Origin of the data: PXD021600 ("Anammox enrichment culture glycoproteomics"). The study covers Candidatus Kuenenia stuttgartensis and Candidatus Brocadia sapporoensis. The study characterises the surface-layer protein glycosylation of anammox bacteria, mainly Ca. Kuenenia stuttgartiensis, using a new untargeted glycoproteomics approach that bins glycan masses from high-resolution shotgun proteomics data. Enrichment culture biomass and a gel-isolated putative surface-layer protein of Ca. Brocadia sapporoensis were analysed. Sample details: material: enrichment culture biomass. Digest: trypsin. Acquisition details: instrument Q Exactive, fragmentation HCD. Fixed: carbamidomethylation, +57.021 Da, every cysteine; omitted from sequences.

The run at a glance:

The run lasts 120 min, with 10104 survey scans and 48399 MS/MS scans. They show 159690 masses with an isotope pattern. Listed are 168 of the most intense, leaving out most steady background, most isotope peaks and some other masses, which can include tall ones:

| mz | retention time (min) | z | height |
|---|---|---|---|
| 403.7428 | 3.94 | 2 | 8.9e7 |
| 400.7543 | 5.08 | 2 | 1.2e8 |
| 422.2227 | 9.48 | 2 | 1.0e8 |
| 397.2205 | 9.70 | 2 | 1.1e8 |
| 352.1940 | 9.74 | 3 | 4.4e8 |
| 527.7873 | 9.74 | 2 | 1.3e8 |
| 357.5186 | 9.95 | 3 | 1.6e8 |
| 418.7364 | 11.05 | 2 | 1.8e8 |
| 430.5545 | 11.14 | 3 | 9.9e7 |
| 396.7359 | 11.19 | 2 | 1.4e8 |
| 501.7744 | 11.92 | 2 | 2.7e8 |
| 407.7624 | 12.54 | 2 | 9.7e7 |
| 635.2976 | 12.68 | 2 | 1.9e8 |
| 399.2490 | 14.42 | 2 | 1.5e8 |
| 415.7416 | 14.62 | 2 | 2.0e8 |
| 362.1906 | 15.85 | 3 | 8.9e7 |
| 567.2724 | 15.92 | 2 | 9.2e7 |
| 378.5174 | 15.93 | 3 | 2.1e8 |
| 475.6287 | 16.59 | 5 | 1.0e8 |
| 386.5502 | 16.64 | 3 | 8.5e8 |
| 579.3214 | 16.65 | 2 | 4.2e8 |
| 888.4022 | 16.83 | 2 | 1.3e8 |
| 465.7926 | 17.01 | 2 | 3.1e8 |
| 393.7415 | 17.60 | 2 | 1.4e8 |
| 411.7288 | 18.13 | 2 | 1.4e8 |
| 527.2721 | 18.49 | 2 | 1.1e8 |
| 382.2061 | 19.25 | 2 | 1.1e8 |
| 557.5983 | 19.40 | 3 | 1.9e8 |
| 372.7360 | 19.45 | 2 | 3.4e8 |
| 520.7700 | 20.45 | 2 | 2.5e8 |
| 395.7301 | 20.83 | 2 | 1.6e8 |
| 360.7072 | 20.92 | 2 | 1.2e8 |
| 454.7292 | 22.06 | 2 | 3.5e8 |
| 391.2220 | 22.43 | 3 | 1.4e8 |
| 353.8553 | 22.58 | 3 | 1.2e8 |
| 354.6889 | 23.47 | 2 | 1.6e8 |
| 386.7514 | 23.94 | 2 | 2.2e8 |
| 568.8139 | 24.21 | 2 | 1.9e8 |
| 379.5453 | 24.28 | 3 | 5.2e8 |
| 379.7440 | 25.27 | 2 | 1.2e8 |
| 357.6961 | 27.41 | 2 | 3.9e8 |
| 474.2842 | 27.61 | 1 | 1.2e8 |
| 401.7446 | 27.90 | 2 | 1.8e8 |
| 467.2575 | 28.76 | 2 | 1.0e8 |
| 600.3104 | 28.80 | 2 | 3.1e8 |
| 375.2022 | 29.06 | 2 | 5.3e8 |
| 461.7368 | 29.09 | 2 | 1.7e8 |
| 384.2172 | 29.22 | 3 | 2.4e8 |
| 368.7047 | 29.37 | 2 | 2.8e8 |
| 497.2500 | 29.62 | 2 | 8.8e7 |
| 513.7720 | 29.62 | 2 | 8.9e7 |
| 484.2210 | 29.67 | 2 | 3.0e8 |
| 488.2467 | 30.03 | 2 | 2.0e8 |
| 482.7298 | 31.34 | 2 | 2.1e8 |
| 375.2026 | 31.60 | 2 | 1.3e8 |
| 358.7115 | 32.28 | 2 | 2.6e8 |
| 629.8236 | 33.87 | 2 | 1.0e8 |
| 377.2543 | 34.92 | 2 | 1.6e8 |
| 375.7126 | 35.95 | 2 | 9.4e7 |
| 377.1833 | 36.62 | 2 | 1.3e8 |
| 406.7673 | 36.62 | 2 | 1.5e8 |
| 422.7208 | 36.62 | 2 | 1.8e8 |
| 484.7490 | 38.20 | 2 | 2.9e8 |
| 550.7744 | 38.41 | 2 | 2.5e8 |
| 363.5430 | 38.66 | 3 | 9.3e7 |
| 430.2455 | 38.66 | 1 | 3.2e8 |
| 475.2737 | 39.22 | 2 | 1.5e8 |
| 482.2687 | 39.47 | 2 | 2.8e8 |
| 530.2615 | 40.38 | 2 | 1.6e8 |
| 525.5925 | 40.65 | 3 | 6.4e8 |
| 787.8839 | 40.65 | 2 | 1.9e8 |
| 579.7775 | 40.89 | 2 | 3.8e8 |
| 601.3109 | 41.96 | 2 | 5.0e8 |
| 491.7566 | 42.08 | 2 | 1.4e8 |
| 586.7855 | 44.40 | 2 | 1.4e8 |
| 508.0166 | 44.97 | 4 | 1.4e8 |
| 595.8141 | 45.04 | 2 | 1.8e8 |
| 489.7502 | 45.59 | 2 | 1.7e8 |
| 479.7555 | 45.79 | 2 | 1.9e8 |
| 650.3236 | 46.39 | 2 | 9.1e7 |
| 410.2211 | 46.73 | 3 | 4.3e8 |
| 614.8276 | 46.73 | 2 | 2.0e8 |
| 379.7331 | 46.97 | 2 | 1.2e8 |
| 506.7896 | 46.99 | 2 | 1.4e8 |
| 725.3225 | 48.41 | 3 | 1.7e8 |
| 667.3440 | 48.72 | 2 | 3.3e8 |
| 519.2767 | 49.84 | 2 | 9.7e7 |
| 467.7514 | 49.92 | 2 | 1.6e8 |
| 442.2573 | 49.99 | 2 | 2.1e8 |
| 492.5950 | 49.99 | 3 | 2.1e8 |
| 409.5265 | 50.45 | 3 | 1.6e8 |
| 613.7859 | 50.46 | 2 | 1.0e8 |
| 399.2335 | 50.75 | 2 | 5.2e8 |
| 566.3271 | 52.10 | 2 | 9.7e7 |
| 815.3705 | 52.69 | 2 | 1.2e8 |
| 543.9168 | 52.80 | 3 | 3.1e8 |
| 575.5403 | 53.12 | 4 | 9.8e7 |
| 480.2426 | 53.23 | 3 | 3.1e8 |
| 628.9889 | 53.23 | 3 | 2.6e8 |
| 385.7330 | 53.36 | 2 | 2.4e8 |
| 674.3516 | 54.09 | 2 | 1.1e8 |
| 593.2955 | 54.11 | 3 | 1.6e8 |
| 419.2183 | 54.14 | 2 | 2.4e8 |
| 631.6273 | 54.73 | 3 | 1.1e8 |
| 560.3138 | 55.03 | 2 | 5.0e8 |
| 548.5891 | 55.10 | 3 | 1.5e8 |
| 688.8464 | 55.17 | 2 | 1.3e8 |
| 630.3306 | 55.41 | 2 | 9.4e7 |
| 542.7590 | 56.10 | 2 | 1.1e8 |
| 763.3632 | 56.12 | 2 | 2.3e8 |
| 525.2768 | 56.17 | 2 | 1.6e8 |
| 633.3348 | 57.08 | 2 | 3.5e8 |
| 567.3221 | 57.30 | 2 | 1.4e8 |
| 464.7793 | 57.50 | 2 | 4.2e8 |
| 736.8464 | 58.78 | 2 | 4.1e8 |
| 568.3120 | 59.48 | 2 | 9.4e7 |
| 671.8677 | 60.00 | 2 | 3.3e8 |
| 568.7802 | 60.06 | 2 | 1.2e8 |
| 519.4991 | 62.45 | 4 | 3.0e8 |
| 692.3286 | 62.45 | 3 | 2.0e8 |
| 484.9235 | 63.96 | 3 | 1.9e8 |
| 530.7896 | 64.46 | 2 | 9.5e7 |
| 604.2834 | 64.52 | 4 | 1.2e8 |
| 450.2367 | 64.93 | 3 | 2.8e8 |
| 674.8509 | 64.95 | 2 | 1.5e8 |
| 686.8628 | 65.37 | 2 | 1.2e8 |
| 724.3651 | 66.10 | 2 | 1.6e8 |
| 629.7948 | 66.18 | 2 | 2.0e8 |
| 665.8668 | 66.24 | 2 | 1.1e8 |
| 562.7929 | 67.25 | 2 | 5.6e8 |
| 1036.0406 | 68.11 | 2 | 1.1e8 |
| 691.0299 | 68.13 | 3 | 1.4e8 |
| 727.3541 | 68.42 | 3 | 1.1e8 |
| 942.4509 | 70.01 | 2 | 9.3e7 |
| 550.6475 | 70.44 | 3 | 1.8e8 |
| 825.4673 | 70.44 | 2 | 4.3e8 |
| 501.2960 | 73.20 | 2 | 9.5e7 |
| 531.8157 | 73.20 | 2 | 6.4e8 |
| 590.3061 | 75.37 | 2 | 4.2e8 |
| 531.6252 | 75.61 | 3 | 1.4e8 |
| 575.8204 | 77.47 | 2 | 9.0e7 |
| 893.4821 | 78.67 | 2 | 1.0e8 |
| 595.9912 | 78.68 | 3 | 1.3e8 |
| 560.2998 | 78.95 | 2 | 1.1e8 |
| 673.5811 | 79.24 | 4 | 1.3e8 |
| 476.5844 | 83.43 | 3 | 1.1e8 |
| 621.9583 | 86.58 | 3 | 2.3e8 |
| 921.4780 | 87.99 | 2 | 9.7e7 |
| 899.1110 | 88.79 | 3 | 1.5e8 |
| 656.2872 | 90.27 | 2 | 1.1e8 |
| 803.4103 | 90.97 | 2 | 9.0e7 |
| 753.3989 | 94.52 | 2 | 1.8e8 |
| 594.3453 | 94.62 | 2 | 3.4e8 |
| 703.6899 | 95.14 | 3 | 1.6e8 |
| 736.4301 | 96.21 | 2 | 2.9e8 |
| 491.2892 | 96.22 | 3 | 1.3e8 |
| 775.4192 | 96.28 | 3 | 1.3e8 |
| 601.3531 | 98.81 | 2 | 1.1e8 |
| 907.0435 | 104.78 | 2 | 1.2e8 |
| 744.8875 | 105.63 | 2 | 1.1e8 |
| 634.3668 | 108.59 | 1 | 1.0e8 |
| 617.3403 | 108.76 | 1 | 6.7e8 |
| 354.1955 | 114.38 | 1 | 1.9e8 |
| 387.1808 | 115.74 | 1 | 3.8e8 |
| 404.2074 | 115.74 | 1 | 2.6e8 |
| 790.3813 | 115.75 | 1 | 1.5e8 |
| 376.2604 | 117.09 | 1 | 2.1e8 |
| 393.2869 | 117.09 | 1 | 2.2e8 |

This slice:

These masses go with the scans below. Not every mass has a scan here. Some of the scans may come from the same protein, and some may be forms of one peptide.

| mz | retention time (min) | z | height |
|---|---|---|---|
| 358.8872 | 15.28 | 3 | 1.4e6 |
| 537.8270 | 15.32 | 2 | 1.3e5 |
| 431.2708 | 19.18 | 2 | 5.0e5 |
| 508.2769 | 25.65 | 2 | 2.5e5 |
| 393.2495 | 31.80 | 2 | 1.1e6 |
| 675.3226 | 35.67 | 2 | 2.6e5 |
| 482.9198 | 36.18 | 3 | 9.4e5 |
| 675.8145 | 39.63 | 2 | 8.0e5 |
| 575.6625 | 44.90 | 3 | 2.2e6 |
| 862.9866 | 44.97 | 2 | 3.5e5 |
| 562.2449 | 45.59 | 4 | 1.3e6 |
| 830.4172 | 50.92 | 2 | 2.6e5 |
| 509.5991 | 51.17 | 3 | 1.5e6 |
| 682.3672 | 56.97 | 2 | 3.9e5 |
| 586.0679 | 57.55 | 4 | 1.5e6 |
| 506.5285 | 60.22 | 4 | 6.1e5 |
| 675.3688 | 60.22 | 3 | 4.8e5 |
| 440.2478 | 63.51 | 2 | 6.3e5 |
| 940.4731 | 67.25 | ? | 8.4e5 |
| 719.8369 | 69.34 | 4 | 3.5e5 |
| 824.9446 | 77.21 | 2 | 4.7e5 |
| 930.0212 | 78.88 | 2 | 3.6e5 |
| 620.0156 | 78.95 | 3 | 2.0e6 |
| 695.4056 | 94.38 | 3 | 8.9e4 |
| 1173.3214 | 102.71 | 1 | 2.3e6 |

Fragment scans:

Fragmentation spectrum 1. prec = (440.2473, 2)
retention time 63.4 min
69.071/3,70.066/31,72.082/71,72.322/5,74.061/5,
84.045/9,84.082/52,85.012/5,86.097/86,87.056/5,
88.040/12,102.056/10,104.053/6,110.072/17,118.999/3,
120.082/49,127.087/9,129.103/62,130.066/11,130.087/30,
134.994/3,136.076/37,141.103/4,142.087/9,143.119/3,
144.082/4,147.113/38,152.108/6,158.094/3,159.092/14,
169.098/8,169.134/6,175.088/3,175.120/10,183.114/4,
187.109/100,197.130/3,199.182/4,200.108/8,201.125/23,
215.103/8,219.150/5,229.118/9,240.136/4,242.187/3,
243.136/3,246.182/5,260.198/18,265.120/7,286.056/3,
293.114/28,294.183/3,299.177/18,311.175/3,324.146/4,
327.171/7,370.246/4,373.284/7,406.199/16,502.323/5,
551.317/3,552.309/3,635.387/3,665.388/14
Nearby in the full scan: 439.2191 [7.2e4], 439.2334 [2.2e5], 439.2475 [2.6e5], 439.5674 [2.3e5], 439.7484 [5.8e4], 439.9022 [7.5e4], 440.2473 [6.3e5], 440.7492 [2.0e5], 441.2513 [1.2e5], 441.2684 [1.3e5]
Peaks accounted for:
| m/z | ion |
|---|---|
| 147.113 | y1 |
| 260.198 | y2 |
| 373.284 | y3 |
| 502.323 | y4 |
| 665.388 | y5 |
| 215.103 | b2 |
| 129.103 | y1-H2O |
| 130.087 | y1-NH3 |
| 242.187 | y2-H2O |
| 88.040 | a1 |
| 187.109 | a2 |
| 243.136 | int EL |
| 265.120 | int YE-CO |
| 293.114 | int YE |
| 406.199 | int YEL |
| 72.082 | imm. V |
| 84.045 | imm. E-H2O |
| 84.082 | imm. K-NH3 |
| 86.097 | imm. L/I |
| 102.056 | imm. E |
| 136.076 | imm. Y |
Best candidate: DVYELLK, fair, 80% or anything else, speculative, 20%
Source protein: Ion-translocating oxidoreductase complex subunit C (rnfC, Q1Q5X5, Kuenenia stuttgartiensis), if the peptide is right

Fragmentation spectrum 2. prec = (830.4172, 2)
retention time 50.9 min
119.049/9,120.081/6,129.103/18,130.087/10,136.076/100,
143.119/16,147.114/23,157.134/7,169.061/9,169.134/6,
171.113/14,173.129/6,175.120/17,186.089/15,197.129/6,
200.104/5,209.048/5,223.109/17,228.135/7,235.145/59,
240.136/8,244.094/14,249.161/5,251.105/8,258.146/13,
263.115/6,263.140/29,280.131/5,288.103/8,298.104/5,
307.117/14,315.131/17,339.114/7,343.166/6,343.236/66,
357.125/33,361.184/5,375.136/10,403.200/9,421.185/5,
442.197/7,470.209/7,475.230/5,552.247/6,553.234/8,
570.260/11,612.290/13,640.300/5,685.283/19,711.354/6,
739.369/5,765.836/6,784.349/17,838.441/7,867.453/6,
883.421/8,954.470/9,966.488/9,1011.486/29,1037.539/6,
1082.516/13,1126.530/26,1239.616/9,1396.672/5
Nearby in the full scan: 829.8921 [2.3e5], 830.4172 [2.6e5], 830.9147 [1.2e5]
Peaks accounted for:
| m/z | ion |
|---|---|
| 175.120 | y1 |
| 361.184 | y3 |
| 475.230 | y4 |
| 612.290 | y5 |
| 711.354 | y6 |
| 867.453 | y8 |
| 954.470 | y9 |
| 1011.486 | y10 |
| 1126.530 | y11 |
| 1239.616 | y12 |
| 171.113 | b2 |
| 258.146 | b3 |
| 343.166 | y3-H2O |
| 240.136 | b3-H2O |
| 403.200 | b4-H2O |
| 143.119 | a2 |
| 136.076 | imm. Y |
Best candidate: GISYLN[+0.9840]GSGVVHNADR, good, 90%
Source protein: Radical SAM core domain-containing protein (KsCSTR_04990, Q1Q080, Kuenenia stuttgartiensis)

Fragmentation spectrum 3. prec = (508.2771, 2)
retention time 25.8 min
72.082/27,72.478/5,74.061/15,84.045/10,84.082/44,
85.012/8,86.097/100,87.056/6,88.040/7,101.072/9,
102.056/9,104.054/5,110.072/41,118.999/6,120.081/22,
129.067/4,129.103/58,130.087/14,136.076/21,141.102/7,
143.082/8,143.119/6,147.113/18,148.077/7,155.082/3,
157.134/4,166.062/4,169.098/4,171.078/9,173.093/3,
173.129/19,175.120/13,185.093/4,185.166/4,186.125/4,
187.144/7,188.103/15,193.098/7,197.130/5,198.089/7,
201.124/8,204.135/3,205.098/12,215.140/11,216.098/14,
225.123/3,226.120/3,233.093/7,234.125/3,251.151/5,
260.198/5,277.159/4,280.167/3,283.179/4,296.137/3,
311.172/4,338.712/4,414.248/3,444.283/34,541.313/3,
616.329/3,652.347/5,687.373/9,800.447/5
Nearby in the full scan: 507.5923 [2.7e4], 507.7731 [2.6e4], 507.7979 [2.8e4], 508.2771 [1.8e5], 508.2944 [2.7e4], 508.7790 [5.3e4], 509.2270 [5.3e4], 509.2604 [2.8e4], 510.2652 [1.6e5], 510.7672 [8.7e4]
Peaks accounted for:
| m/z | ion |
|---|---|
| 147.113 | y1 |
| 260.198 | y2 |
| 444.283 | y4 |
| 616.329 | y6 |
| 687.373 | y7 |
| 800.447 | y8 |
| 216.098 | b2 |
| 129.103 | y1-H2O |
| 130.087 | y1-NH3 |
| 198.089 | b2-H2O |
| 311.172 | b3-H2O |
| 87.056 | a1 |
| 188.103 | a2 |
| 74.061 | imm. T |
| 84.082 | imm. K-NH3 |
| 86.097 | imm. L/I |
| 88.040 | imm. D |
Best candidate: NTLAGDPSIK, firm, 99%
Source protein: Ion-translocating oxidoreductase complex subunit C (rnfC, Q1Q5X5, Kuenenia stuttgartiensis)

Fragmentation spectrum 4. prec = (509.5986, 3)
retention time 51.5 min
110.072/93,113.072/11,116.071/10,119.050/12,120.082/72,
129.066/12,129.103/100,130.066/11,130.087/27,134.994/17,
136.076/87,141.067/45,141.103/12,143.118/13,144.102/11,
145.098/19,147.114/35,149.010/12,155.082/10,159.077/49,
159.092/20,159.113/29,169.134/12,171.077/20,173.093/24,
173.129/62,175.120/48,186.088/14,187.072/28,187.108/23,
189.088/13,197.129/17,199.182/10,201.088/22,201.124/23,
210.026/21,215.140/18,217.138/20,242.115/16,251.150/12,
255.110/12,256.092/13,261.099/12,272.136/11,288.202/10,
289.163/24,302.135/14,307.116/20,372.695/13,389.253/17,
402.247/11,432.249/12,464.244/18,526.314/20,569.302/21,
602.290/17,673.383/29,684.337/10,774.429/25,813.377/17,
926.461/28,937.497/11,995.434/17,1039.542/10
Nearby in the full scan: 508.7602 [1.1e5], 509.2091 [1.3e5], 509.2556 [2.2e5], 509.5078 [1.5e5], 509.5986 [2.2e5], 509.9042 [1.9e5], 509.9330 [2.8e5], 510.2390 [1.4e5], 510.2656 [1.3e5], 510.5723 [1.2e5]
Peaks accounted for:
| m/z | ion |
|---|---|
| 147.114 | y1 |
| 432.249 | y4 |
| 569.302 | y5 |
| 684.337 | y6 |
| 813.377 | y7 |
| 926.461 | y8 |
| 1039.542 | y9 |
| 187.108 | b2 |
| 129.103 | y1-H2O |
| 130.087 | y1-NH3 |
| 159.113 | a2 |
| 302.135 | int TAE |
| 110.072 | imm. H |
Best candidate: VSTAEIIEDHGIDK, firm, 99%
Source protein: Curli production assembly/transport component CsgG (kustc0368, Q1PV59, Kuenenia stuttgartiensis)

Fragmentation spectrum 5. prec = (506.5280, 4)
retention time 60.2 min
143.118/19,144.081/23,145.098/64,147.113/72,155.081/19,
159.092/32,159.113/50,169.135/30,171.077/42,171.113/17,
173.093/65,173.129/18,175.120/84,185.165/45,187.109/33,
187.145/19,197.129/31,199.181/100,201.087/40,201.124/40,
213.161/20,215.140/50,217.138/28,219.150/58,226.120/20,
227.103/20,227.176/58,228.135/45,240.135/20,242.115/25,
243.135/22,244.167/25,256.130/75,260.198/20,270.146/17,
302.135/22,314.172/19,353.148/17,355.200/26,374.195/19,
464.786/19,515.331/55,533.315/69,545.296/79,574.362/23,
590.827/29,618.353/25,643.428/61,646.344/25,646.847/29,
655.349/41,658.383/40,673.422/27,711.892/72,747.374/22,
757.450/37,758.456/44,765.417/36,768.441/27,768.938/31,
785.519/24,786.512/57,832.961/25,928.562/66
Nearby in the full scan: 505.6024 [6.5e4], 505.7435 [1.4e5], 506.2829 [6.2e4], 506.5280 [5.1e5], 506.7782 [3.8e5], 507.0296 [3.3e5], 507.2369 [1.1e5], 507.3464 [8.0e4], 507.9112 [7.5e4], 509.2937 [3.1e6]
Compared with scan 4, the neutral mass is about 496.31 Da heavier. Shared peaks include that scan's b2. Shifted by that mass: that scan's y1 to 643.428 (y6 here), y4 to 928.562 (y9 here).
Peaks accounted for:
| m/z | ion |
|---|---|
| 175.120 | y1 |
| 515.331 | y5 |
| 643.428 | y6 |
| 758.456 | y7 |
| 928.562 | y9 |
| 464.786 | y9(2+) |
| 533.315 | y10(2+) |
| 590.827 | y11(2+) |
| 655.349 | y12(2+) |
| 711.892 | y13(2+) |
| 768.441 | y14(2+) |
| 832.961 | y15(2+) |
| 187.109 | b2 |
| 646.344 | y12-H2O(2+) |
| 270.146 | b3-H2O |
| 159.113 | a2 |
| 302.135 | int TAE |
| 314.172 | int AEI |
| 646.847 | y12-H2O(2+) iso1 |
| 768.938 | y14(2+) iso1 |
Best candidate: VSTAEIIEDHGIDKGAIVR, firm, 99%
Source protein: Curli production assembly/transport component CsgG (kustc0368, Q1PV59, Kuenenia stuttgartiensis)

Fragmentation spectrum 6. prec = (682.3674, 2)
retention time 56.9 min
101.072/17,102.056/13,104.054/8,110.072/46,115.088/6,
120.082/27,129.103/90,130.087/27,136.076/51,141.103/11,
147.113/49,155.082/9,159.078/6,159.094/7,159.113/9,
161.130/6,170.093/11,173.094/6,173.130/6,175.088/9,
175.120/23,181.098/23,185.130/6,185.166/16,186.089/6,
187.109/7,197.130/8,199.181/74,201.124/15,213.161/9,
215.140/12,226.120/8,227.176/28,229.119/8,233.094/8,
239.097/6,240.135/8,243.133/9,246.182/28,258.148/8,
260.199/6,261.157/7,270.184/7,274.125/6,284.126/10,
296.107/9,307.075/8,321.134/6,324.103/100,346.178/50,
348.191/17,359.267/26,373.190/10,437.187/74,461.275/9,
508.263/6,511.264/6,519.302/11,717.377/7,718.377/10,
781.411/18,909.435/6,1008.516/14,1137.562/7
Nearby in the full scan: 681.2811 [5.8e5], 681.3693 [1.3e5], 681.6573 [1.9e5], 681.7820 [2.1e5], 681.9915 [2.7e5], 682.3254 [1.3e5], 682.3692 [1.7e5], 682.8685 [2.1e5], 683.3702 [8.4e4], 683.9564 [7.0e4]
Peaks accounted for:
| m/z | ion |
|---|---|
| 147.113 | y1 |
| 261.157 | y2 |
| 348.191 | y3 |
| 461.275 | y4 |
| 1008.516 | y9 |
| 1137.562 | y10 |
| 227.176 | b2 |
| 129.103 | y1-H2O |
| 130.087 | y1-NH3 |
| 199.181 | a2 |
| 101.072 | imm. Q |
| 102.056 | imm. E |
| 120.082 | imm. F |
Best candidate: LLESANFQISNK, firm, 99%
Source protein: Curli production assembly/transport component CsgG (kustc0368, Q1PV59, Kuenenia stuttgartiensis)

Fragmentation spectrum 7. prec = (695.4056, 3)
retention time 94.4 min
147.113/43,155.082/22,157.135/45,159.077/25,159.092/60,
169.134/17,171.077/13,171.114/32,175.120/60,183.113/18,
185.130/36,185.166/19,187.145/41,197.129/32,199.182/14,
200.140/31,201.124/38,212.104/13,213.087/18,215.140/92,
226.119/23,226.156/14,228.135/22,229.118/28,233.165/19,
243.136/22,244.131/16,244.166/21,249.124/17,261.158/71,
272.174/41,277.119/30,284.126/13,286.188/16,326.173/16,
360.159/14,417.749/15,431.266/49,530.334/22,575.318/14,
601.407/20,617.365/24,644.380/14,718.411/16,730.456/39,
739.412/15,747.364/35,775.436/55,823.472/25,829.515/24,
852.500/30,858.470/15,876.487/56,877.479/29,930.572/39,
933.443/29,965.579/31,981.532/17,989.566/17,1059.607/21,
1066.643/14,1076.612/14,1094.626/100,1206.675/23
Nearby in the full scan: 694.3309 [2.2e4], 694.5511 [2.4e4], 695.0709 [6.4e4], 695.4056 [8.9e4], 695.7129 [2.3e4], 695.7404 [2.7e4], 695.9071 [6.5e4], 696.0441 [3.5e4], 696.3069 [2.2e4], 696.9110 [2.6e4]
Peaks accounted for:
| m/z | ion |
|---|---|
| 147.113 | y1 |
| 261.158 | y2 |
| 431.266 | y4 |
| 530.334 | y5 |
| 617.365 | y6 |
| 718.411 | y7 |
| 775.436 | y8 |
| 876.487 | y9 |
| 989.566 | y10 |
| 171.114 | b2 |
| 739.412 | b7 |
| 852.500 | b8 |
| 965.579 | b9 |
| 1094.626 | b10 |
| 244.131 | y2-NH3 |
| 858.470 | y9-H2O |
| 417.749 | b8-H2O(2+) |
| 1076.612 | b10-H2O |
| 244.166 | a3 |
Best candidate: IGTPVRDLLEITGTSVGLNK isolated at M+1, firm, 99%
Source protein: Ion-translocating oxidoreductase complex subunit C (rnfC, Q1Q5X5, Kuenenia stuttgartiensis)

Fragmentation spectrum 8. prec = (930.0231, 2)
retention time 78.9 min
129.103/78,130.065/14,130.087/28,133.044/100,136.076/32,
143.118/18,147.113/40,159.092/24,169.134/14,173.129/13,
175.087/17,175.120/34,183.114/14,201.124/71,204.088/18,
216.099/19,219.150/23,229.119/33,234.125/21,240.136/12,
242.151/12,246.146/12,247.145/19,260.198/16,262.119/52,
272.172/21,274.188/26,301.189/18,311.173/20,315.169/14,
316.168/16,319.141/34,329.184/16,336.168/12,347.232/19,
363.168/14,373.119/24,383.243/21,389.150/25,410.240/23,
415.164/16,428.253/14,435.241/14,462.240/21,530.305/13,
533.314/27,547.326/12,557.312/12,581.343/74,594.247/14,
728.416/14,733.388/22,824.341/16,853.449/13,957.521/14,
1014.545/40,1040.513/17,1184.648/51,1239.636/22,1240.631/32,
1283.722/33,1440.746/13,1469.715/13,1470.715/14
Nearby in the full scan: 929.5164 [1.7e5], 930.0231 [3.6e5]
Peaks accounted for:
| m/z | ion |
|---|---|
| 147.113 | y1 |
| 383.243 | y3 |
| 581.343 | y5 |
| 728.416 | y6 |
| 957.521 | y9 |
| 1014.545 | y10 |
| 1184.648 | y12 |
| 1283.722 | y13 |
| 247.145 | b2 |
| 462.240 | b5 |
| 129.103 | y1-H2O |
| 130.087 | y1-NH3 |
| 316.168 | b3-H2O |
| 557.312 | b6-H2O |
| 219.150 | a2 |
| 216.099 | int SAG |
| 242.151 | int AGI |
| 329.184 | int SAGI |
| 336.168 | int PTH |
| 363.168 | int FSAG |
| 435.241 | int PTHV |
Best candidate: VFSAGIVGLGGATFPTHVK isolated at M+1, firm, 99%
Source protein: Ion-translocating oxidoreductase complex subunit C (rnfC, Q1Q5X5, Kuenenia stuttgartiensis)

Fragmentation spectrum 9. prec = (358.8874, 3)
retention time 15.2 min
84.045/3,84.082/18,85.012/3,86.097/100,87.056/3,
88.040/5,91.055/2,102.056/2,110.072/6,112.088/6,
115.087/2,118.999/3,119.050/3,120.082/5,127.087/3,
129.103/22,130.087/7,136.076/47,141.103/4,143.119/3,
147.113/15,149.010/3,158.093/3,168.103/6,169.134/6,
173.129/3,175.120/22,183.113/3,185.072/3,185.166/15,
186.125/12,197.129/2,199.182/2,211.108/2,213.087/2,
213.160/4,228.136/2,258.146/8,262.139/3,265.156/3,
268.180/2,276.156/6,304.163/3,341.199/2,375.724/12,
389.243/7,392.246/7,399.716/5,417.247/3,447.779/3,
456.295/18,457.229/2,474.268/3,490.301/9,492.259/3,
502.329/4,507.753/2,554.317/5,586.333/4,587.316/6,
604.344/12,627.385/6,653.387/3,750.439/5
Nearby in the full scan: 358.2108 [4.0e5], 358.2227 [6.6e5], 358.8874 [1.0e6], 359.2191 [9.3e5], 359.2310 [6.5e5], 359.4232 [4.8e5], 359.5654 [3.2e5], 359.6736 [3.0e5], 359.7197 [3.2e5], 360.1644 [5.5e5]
Peaks accounted for:
| m/z | ion |
|---|---|
| 175.120 | y1 |
| 304.163 | y2 |
| 417.247 | y3 |
| 627.385 | y5 |
| 392.246 | y6(2+) |
| 456.295 | y7(2+) |
| 158.093 | y1-NH3 |
| 447.779 | y7-NH3(2+) |
| 84.045 | imm. E-H2O |
| 84.082 | imm. K-NH3 |
| 86.097 | imm. L/I |
| 102.056 | imm. E |
| 112.088 | imm. R-NH3 |
| 136.076 | imm. Y |
Best candidate: YKRPLIER, firm, 99%
Source protein: Ion-translocating oxidoreductase complex subunit C (rnfC, Q1Q5X5, Kuenenia stuttgartiensis)

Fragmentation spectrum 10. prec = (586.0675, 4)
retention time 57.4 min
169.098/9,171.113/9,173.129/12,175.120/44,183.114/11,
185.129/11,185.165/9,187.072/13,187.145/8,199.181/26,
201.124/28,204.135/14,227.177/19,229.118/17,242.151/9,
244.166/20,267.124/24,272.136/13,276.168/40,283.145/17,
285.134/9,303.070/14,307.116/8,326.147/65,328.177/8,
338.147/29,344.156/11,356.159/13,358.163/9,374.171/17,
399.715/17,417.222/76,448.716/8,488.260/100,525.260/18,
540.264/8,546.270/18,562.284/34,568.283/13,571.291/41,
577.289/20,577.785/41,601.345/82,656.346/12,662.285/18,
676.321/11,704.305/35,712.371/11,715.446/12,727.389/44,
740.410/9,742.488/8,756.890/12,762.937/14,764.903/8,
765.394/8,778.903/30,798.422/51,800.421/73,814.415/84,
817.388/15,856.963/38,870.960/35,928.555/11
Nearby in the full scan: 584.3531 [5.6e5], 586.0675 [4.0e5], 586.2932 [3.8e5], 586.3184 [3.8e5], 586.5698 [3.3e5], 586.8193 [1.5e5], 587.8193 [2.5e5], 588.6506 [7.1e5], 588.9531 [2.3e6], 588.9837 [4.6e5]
Peaks accounted for:
| m/z | ion |
|---|---|
| 175.120 | y1 |
| 417.222 | y4 |
| 488.260 | y5 |
| 601.345 | y6 |
| 762.937 | y15(2+) |
| 704.305 | b6 |
| 817.388 | b7 |
| 778.903 | b14(2+) |
| 814.415 | b15(2+) |
| 870.960 | b16(2+) |
| 272.136 | y2-NH3 |
| 242.151 | int GIA |
Best candidate: ERETMGIASVRPTQAIIAGANR, good, 90%
Source protein: Curli production assembly/transport component CsgG (kustc0368, Q1PV59, Kuenenia stuttgartiensis)

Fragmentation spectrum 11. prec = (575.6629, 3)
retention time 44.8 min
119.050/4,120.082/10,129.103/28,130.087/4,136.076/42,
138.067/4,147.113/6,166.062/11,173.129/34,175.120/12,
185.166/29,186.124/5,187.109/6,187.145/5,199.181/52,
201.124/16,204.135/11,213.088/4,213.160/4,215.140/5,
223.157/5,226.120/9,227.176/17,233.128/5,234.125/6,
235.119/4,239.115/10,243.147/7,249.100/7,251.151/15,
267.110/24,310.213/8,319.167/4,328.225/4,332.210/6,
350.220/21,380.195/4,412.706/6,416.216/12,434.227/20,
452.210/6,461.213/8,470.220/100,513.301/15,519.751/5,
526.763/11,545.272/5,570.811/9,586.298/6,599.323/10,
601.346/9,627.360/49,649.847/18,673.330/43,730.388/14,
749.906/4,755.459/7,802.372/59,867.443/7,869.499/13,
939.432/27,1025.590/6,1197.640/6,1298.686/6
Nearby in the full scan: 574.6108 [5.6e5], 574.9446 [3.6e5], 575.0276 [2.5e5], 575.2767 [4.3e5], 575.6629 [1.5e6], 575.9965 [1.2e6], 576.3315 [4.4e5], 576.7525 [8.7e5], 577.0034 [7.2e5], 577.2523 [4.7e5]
Peaks accounted for:
| m/z | ion |
|---|---|
| 175.120 | y1 |
| 627.360 | y5 |
| 755.459 | y6 |
| 869.499 | y7 |
| 1025.590 | y9 |
| 513.301 | y9(2+) |
| 570.811 | y10(2+) |
| 1197.640 | y11 |
| 599.323 | y11(2+) |
| 1298.686 | y12 |
| 649.847 | y12(2+) |
| 749.906 | y14(2+) |
| 227.176 | b2 |
| 328.225 | b3 |
| 310.213 | b3-H2O |
| 199.181 | a2 |
Best candidate: IITVTGN[+0.9840]GVNKPQNLR, firm, 99%
Source protein: Ion-translocating oxidoreductase complex subunit C (rnfC, Q1Q5X5, Kuenenia stuttgartiensis)

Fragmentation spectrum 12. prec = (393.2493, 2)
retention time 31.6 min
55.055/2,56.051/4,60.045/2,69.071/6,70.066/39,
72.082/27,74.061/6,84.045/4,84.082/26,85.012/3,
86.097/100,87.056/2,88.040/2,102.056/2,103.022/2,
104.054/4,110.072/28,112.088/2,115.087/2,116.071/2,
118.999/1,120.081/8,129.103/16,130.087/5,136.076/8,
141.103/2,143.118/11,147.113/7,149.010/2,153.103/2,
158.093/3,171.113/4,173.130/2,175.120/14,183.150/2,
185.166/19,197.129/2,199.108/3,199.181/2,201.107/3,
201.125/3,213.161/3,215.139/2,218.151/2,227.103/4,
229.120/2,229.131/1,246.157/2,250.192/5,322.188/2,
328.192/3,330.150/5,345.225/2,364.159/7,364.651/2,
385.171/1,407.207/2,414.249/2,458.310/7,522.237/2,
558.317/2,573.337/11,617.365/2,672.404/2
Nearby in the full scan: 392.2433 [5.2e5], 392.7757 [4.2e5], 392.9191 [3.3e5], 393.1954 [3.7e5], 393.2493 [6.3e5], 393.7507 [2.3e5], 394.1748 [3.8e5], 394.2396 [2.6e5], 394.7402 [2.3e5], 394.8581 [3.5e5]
Peaks accounted for:
| m/z | ion |
|---|---|
| 175.120 | y1 |
| 246.157 | y2 |
| 345.225 | y3 |
| 458.310 | y4 |
| 573.337 | y5 |
| 672.404 | y6 |
| 213.161 | b2 |
| 158.093 | y1-NH3 |
| 229.131 | y2-NH3 |
| 185.166 | a2 |
| 143.118 | int VA-CO |
| 171.113 | int VA |
| 201.125 | int DI-CO |
| 229.120 | int DI |
| 72.082 | imm. V |
| 86.097 | imm. L/I |
| 88.040 | imm. D |
| 112.088 | imm. R-NH3 |
Best candidate: IVDIVAR, firm, 99%
Source protein: Radical SAM core domain-containing protein (KsCSTR_04990, Q1Q080, Kuenenia stuttgartiensis)

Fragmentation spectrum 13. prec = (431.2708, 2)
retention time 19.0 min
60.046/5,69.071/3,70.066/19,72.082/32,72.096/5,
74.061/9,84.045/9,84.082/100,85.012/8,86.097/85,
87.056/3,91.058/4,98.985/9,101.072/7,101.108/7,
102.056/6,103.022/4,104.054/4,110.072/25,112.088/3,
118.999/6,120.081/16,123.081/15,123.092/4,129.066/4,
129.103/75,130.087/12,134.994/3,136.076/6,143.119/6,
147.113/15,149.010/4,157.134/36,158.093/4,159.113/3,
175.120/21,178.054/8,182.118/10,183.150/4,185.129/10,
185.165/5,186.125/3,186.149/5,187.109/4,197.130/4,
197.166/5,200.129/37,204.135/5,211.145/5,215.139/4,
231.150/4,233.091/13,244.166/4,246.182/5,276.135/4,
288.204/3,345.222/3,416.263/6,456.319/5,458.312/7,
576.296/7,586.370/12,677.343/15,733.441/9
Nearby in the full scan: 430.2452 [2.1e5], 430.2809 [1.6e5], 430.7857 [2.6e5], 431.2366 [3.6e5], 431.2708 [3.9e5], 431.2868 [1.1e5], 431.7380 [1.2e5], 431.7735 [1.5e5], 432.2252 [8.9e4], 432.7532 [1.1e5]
Peaks accounted for:
| m/z | ion |
|---|---|
| 175.120 | y1 |
| 345.222 | y3 |
| 458.312 | y4 |
| 586.370 | y5 |
| 733.441 | y6 |
| 158.093 | y1-NH3 |
| 101.108 | a1 |
| 72.082 | imm. V |
| 84.045 | imm. Q-NH3 |
| 84.082 | imm. K-NH3 |
| 86.097 | imm. L/I |
| 101.072 | imm. Q |
| 112.088 | imm. R-NH3 |
| 120.081 | imm. F |
Best candidate: KFQIVAR, firm, 99%
Source protein: Curli production assembly/transport component CsgG (kustc0368, Q1PV59, Kuenenia stuttgartiensis)

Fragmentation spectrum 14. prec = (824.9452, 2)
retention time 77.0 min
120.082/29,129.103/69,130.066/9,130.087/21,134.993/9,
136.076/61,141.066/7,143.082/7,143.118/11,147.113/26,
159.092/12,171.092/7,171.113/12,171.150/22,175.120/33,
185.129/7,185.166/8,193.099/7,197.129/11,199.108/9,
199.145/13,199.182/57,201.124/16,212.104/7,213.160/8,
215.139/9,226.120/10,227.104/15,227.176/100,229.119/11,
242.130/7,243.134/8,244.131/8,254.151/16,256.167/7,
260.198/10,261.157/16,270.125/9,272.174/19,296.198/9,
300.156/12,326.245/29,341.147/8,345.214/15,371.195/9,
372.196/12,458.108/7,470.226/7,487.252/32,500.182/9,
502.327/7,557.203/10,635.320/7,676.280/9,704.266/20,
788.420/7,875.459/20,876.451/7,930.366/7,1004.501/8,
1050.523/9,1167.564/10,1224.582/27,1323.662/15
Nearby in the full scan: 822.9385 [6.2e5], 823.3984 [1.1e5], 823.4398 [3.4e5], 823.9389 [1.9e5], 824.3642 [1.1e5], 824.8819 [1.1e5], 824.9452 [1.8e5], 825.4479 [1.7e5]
Peaks accounted for:
| m/z | ion |
|---|---|
| 147.113 | y1 |
| 260.198 | y2 |
| 502.327 | y4 |
| 788.420 | y7 |
| 875.459 | y8 |
| 1004.501 | y9 |
| 1167.564 | y10 |
| 1224.582 | y11 |
| 1323.662 | y12 |
| 227.176 | b2 |
| 326.245 | b3 |
| 129.103 | y1-H2O |
| 130.087 | y1-NH3 |
| 199.182 | a2 |
| 256.167 | int VVG |
| 136.076 | imm. Y |
Best candidate: LLVVGYESGNDEILK, firm, 99%
Source protein: Radical SAM core domain-containing protein (KsCSTR_04990, Q1Q080, Kuenenia stuttgartiensis)

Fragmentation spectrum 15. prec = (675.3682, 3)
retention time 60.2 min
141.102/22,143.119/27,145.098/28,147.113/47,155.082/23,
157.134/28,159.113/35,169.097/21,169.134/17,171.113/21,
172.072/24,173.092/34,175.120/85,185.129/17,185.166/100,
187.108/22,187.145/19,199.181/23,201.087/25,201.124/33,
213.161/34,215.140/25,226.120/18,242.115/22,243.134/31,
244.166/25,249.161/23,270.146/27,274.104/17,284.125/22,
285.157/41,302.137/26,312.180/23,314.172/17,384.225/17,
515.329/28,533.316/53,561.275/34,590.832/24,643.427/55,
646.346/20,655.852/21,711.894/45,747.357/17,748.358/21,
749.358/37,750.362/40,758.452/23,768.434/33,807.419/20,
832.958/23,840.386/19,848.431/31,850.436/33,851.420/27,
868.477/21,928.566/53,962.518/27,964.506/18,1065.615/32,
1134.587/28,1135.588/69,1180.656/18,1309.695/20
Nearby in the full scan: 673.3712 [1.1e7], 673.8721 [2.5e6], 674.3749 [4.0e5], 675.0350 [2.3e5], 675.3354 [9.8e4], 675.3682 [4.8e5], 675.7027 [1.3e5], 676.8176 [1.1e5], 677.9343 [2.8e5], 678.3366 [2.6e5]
Peaks accounted for:
| m/z | ion |
|---|---|
| 175.120 | y1 |
| 515.329 | y5 |
| 643.427 | y6 |
| 758.452 | y7 |
| 928.566 | y9 |
| 1065.615 | y10 |
| 533.316 | y10(2+) |
| 1180.656 | y11 |
| 590.832 | y11(2+) |
| 1309.695 | y12 |
| 711.894 | y13(2+) |
| 768.434 | y14(2+) |
| 832.958 | y15(2+) |
| 868.477 | y16(2+) |
| 962.518 | y18(2+) |
| 187.108 | b2 |
| 646.346 | y12-H2O(2+) |
| 169.097 | b2-H2O |
| 270.146 | b3-H2O |
| 159.113 | a2 |
| 284.125 | int TAE-H2O |
| 302.137 | int TAE |
| 314.172 | int AEI |
Best candidate: VSTAEIIEDHGIDKGAIVR isolated at M+1, firm, 99%
Source protein: Curli production assembly/transport component CsgG (kustc0368, Q1PV59, Kuenenia stuttgartiensis)

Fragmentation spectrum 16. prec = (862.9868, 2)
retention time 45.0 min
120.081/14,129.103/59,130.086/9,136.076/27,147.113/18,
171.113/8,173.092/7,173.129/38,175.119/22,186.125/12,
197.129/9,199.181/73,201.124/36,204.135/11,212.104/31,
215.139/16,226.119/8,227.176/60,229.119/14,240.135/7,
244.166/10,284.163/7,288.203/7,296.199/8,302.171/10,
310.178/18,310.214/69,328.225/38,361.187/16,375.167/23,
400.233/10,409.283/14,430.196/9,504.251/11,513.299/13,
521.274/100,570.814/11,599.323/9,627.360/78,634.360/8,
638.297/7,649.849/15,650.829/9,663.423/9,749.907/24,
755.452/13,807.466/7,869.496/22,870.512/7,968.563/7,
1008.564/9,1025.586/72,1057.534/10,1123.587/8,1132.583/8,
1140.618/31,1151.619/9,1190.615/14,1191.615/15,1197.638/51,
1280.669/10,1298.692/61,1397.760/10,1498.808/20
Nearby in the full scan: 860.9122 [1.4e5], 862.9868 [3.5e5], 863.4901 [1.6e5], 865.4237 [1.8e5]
Same neutral mass as scan 11, in a different charge state and at about the same time. The peaks in common include that scan's y9, y9(2+), y10(2+), y11, y11(2+), y12, y12(2+) and y14(2+).
Peaks accounted for:
| m/z | ion |
|---|---|
| 175.119 | y1 |
| 288.203 | y2 |
| 627.360 | y5 |
| 755.452 | y6 |
| 869.496 | y7 |
| 968.563 | y8 |
| 1025.586 | y9 |
| 513.299 | y9(2+) |
| 1140.618 | y10 |
| 570.814 | y10(2+) |
| 1197.638 | y11 |
| 599.323 | y11(2+) |
| 1298.692 | y12 |
| 649.849 | y12(2+) |
| 1397.760 | y13 |
| 1498.808 | y14 |
| 749.907 | y14(2+) |
| 227.176 | b2 |
| 328.225 | b3 |
| 1008.564 | y9-NH3 |
| 1123.587 | y10-NH3 |
| 1280.669 | y12-H2O |
| 310.214 | b3-H2O |
| 409.283 | b4-H2O |
| 199.181 | a2 |
| 173.129 | int TV-CO |
| 197.129 | int IT-H2O |
| 201.124 | int TV |
| 215.139 | int IT |
| 226.119 | int PQ |
| 284.163 | int TVT-H2O |
| 302.171 | int TVT |
Best candidate: IITVTGN[+0.9840]GVNKPQNLR, firm, 99%
Source protein: Ion-translocating oxidoreductase complex subunit C (rnfC, Q1Q5X5, Kuenenia stuttgartiensis)

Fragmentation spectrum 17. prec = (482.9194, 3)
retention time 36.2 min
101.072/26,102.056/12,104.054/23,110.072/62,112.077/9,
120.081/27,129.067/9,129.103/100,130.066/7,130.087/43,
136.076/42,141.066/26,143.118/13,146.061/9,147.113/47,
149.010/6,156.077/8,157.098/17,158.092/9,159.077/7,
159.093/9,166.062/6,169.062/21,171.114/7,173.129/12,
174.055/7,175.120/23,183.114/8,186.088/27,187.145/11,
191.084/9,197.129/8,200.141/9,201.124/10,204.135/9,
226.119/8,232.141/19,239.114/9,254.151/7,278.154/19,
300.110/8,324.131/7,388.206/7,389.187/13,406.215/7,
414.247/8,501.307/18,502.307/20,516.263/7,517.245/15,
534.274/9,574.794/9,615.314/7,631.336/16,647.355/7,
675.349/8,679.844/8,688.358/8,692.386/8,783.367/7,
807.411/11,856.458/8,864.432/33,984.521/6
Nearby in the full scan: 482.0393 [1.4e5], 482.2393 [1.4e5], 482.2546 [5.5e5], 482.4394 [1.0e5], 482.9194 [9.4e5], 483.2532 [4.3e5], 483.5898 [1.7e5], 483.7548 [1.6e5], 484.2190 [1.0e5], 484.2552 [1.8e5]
Peaks accounted for:
| m/z | ion |
|---|---|
| 147.113 | y1 |
| 278.154 | y2 |
| 406.215 | y3 |
| 534.274 | y4 |
| 647.355 | y5 |
| 574.794 | y9(2+) |
| 631.336 | y10(2+) |
| 688.358 | y11(2+) |
| 186.088 | b2 |
| 129.103 | y1-H2O |
| 130.087 | y1-NH3 |
| 388.206 | y3-H2O |
| 389.187 | y3-NH3 |
| 516.263 | y4-H2O |
| 517.245 | y4-NH3 |
| 679.844 | y11-NH3(2+) |
| 169.062 | b2-NH3 |
| 783.367 | b7-NH3 |
| 158.092 | a2 |
| 101.072 | imm. Q |
| 102.056 | imm. E |
| 104.054 | imm. M |
Best candidate: ANLDRETLQQMK, firm, 99%
Source protein: Radical SAM core domain-containing protein (KsCSTR_04990, Q1Q080, Kuenenia stuttgartiensis)

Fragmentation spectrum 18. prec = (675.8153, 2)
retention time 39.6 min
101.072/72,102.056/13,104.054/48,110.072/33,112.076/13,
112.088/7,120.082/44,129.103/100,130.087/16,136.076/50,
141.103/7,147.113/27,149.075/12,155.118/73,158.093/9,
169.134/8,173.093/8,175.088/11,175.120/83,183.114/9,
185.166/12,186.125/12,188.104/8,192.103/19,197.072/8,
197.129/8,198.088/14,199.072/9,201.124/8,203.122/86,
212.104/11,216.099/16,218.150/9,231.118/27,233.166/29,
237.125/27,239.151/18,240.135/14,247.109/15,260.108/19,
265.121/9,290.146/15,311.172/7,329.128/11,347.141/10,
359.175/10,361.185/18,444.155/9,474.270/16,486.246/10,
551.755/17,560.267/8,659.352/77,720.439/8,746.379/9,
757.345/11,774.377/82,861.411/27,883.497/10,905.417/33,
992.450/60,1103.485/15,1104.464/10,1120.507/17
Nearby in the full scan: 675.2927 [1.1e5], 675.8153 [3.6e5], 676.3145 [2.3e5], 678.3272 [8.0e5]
Peaks accounted for:
| m/z | ion |
|---|---|
| 175.120 | y1 |
| 290.146 | y2 |
| 361.185 | y3 |
| 474.270 | y4 |
| 659.352 | y6 |
| 774.377 | y7 |
| 905.417 | y8 |
| 992.450 | y9 |
| 1120.507 | y10 |
| 231.118 | b2 |
| 359.175 | b3 |
| 158.093 | y1-NH3 |
| 757.345 | y7-NH3 |
| 1103.485 | y10-NH3 |
| 551.755 | y10-H2O(2+) |
| 203.122 | a2 |
| 188.104 | int QS-CO |
| 198.088 | int QS-H2O |
| 216.099 | int QS |
| 260.108 | int MQ |
| 329.128 | int MQS-H2O |
| 347.141 | int MQS |
| 101.072 | imm. Q |
| 104.054 | imm. M |
| 112.088 | imm. R-NH3 |
Best candidate: VMQSMN[+0.9840]GQLADR, firm, 99%
Source protein: Curli production assembly/transport component CsgG (kustc0368, Q1PV59, Kuenenia stuttgartiensis)

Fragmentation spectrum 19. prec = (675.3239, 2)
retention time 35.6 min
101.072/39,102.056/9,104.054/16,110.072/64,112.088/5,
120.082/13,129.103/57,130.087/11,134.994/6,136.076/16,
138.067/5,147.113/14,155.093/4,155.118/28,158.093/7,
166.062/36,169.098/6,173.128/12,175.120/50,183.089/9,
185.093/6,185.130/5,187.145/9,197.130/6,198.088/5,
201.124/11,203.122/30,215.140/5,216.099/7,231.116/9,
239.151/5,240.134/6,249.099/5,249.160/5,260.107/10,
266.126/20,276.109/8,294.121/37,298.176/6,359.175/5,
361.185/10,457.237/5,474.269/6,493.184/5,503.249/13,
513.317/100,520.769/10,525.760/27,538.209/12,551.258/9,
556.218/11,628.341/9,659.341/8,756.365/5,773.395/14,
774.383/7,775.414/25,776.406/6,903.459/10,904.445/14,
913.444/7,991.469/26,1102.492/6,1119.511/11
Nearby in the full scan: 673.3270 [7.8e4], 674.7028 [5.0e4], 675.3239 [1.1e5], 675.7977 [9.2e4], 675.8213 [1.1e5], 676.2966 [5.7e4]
Relative to scan 18, the neutral mass is about 0.98 Da lighter. Shared peaks include that scan's b2, b3, y1, y3, y4 and y6. Shifted by that mass: scan 18's y7 to 773.395, y8 to 904.445, y9 to 991.469, y10 to 1119.511.
Peaks accounted for:
| m/z | ion |
|---|---|
| 175.120 | y1 |
| 361.185 | y3 |
| 474.269 | y4 |
| 659.341 | y6 |
| 773.395 | y7 |
| 904.445 | y8 |
| 991.469 | y9 |
| 1119.511 | y10 |
| 231.116 | b2 |
| 359.175 | b3 |
| 158.093 | y1-NH3 |
| 457.237 | y4-NH3 |
| 756.365 | y7-NH3 |
| 1102.492 | y10-NH3 |
| 551.258 | y10-H2O(2+) |
| 203.122 | a2 |
| 101.072 | imm. Q |
| 104.054 | imm. M |
| 112.088 | imm. R-NH3 |
Best candidate: VMQSMNGQLADR, firm, 99%
Source protein: Curli production assembly/transport component CsgG (kustc0368, Q1PV59, Kuenenia stuttgartiensis)

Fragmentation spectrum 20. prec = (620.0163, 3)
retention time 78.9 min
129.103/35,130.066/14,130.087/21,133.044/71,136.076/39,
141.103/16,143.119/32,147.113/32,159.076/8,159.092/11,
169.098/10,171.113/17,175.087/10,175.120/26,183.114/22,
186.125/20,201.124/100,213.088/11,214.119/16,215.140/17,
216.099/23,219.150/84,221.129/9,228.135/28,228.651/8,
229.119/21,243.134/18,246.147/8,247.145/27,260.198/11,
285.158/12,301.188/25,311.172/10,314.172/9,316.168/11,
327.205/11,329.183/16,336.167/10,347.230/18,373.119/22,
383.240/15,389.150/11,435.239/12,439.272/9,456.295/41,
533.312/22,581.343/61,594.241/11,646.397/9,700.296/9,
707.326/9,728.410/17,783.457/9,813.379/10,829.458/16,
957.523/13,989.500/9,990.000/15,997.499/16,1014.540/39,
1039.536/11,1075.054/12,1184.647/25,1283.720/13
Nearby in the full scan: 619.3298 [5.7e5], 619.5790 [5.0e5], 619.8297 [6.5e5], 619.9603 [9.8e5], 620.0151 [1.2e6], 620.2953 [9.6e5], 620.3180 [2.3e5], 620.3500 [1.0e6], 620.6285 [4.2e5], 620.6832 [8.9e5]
Peaks accounted for:
| m/z | ion |
|---|---|
| 147.113 | y1 |
| 383.240 | y3 |
| 581.343 | y5 |
| 728.410 | y6 |
| 829.458 | y7 |
| 957.523 | y9 |
| 1014.540 | y10 |
| 1184.647 | y12 |
| 1283.720 | y13 |
| 247.145 | b2 |
| 129.103 | y1-H2O |
| 130.087 | y1-NH3 |
| 316.168 | b3-H2O |
| 219.150 | a2 |
| 216.099 | int SAG |
| 228.135 | int GLG |
| 285.158 | int GLGG |
| 327.205 | int GIVG |
| 329.183 | int SAGI |
| 336.167 | int PTH |
| 435.239 | int PTHV |
Best candidate: VFSAGIVGLGGATFPTHVK, firm, 99%
Source protein: Ion-translocating oxidoreductase complex subunit C (rnfC, Q1Q5X5, Kuenenia stuttgartiensis)

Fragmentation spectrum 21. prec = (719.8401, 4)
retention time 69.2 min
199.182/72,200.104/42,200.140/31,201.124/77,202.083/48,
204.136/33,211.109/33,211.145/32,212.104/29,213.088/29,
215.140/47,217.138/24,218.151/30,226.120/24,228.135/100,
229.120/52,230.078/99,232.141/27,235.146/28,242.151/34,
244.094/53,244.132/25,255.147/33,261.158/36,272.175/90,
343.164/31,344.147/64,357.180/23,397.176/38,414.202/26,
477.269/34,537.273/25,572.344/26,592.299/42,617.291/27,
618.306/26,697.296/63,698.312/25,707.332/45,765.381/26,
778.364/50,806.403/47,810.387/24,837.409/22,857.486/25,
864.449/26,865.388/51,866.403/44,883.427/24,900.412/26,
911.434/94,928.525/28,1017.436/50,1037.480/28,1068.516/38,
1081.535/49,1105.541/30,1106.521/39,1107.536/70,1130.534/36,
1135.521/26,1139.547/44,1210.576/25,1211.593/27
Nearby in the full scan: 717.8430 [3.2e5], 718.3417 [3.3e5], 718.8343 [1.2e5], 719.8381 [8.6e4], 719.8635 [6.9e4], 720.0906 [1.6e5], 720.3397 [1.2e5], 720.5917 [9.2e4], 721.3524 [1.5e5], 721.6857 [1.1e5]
Peaks accounted for:
| m/z | ion |
|---|---|
| 218.151 | y2 |
| 477.269 | y5 |
| 592.299 | y6 |
| 707.332 | y7 |
| 778.364 | y8 |
| 865.388 | y9 |
| 1135.521 | y12 |
| 230.078 | b2 |
| 343.164 | b3 |
| 200.140 | y2-H2O |
| 201.124 | y2-NH3 |
| 1037.480 | y20-H2O(2+) |
| 202.083 | a2 |
| 226.120 | int TAA-H2O |
| 244.132 | int TAA |
| 344.147 | int DLD |
Best candidate: NDLDDIVKEQEFAHSGNVSADDSTAAK, good, 90%
Source protein: Curli production assembly/transport component CsgG (kustc0368, Q1PV59, Kuenenia stuttgartiensis)

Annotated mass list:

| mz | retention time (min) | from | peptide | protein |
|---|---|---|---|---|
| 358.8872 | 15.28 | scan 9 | YKRPLIER | rnfC |
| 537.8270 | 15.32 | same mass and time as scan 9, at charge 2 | YKRPLIER | rnfC |
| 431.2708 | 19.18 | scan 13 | KFQIVAR | Curli production assembly/transport component CsgG (Q1PV59) |
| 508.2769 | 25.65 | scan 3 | NTLAGDPSIK | rnfC |
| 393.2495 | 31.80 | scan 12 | IVDIVAR | Radical SAM core domain-containing protein (Q1Q080) |
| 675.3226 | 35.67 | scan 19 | VMQSMNGQLADR | Curli production assembly/transport component CsgG (Q1PV59) |
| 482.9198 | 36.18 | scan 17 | ANLDRETLQQMK | Radical SAM core domain-containing protein (Q1Q080) |
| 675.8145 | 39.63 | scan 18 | VMQSMN[+0.9840]GQLADR | Curli production assembly/transport component CsgG (Q1PV59) |
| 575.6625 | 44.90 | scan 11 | IITVTGN[+0.9840]GVNKPQNLR | rnfC |
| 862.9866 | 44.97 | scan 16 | IITVTGN[+0.9840]GVNKPQNLR | rnfC |
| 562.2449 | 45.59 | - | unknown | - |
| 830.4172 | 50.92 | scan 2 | GISYLN[+0.9840]GSGVVHNADR | Radical SAM core domain-containing protein (Q1Q080) |
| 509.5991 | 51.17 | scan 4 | VSTAEIIEDHGIDK | Curli production assembly/transport component CsgG (Q1PV59) |
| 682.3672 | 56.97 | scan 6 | LLESANFQISNK | Curli production assembly/transport component CsgG (Q1PV59) |
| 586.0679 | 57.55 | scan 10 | ERETMGIASVRPTQAIIAGANR | Curli production assembly/transport component CsgG (Q1PV59) |
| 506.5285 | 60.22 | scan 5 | VSTAEIIEDHGIDKGAIVR | Curli production assembly/transport component CsgG (Q1PV59) |
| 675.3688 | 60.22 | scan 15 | VSTAEIIEDHGIDKGAIVR isolated at M+1 | Curli production assembly/transport component CsgG (Q1PV59) |
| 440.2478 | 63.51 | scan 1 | DVYELLK (uncertain) | rnfC, if the peptide is right |
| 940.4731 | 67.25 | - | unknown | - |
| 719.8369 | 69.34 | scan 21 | NDLDDIVKEQEFAHSGNVSADDSTAAK | Curli production assembly/transport component CsgG (Q1PV59) |
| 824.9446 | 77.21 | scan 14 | LLVVGYESGNDEILK | Radical SAM core domain-containing protein (Q1Q080) |
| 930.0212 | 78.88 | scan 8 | VFSAGIVGLGGATFPTHVK isolated at M+1 | rnfC |
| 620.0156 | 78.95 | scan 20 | VFSAGIVGLGGATFPTHVK | rnfC |
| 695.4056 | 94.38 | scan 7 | IGTPVRDLLEITGTSVGLNK isolated at M+1 | rnfC |
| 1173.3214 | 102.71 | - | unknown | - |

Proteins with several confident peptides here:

- Scans 2, 12, 14 and 17: 4 peptides of Radical SAM core domain-containing protein (KsCSTR_04990, Q1Q080, Kuenenia stuttgartiensis). These scans cover residues 122-128, 149-164, 284-295 and 301-315 of its 477 residues.
- Scans 3, 7, 8, 9, 11, 16 and 20: 5 peptides of Ion-translocating oxidoreductase complex subunit C (rnfC, Q1Q5X5, Kuenenia stuttgartiensis). These scans cover residues 137-155, 225-234, 287-310 and 313-332 of its 446 residues. Scan 1 may belong here too.
- Scans 4, 5, 6, 10, 13, 15, 18, 19 and 21: 7 peptides of Curli production assembly/transport component CsgG (kustc0368, Q1PV59, Kuenenia stuttgartiensis). These scans cover residues 47-68, 78-89, 95-128, 183-194 and 299-317 of its 320 residues.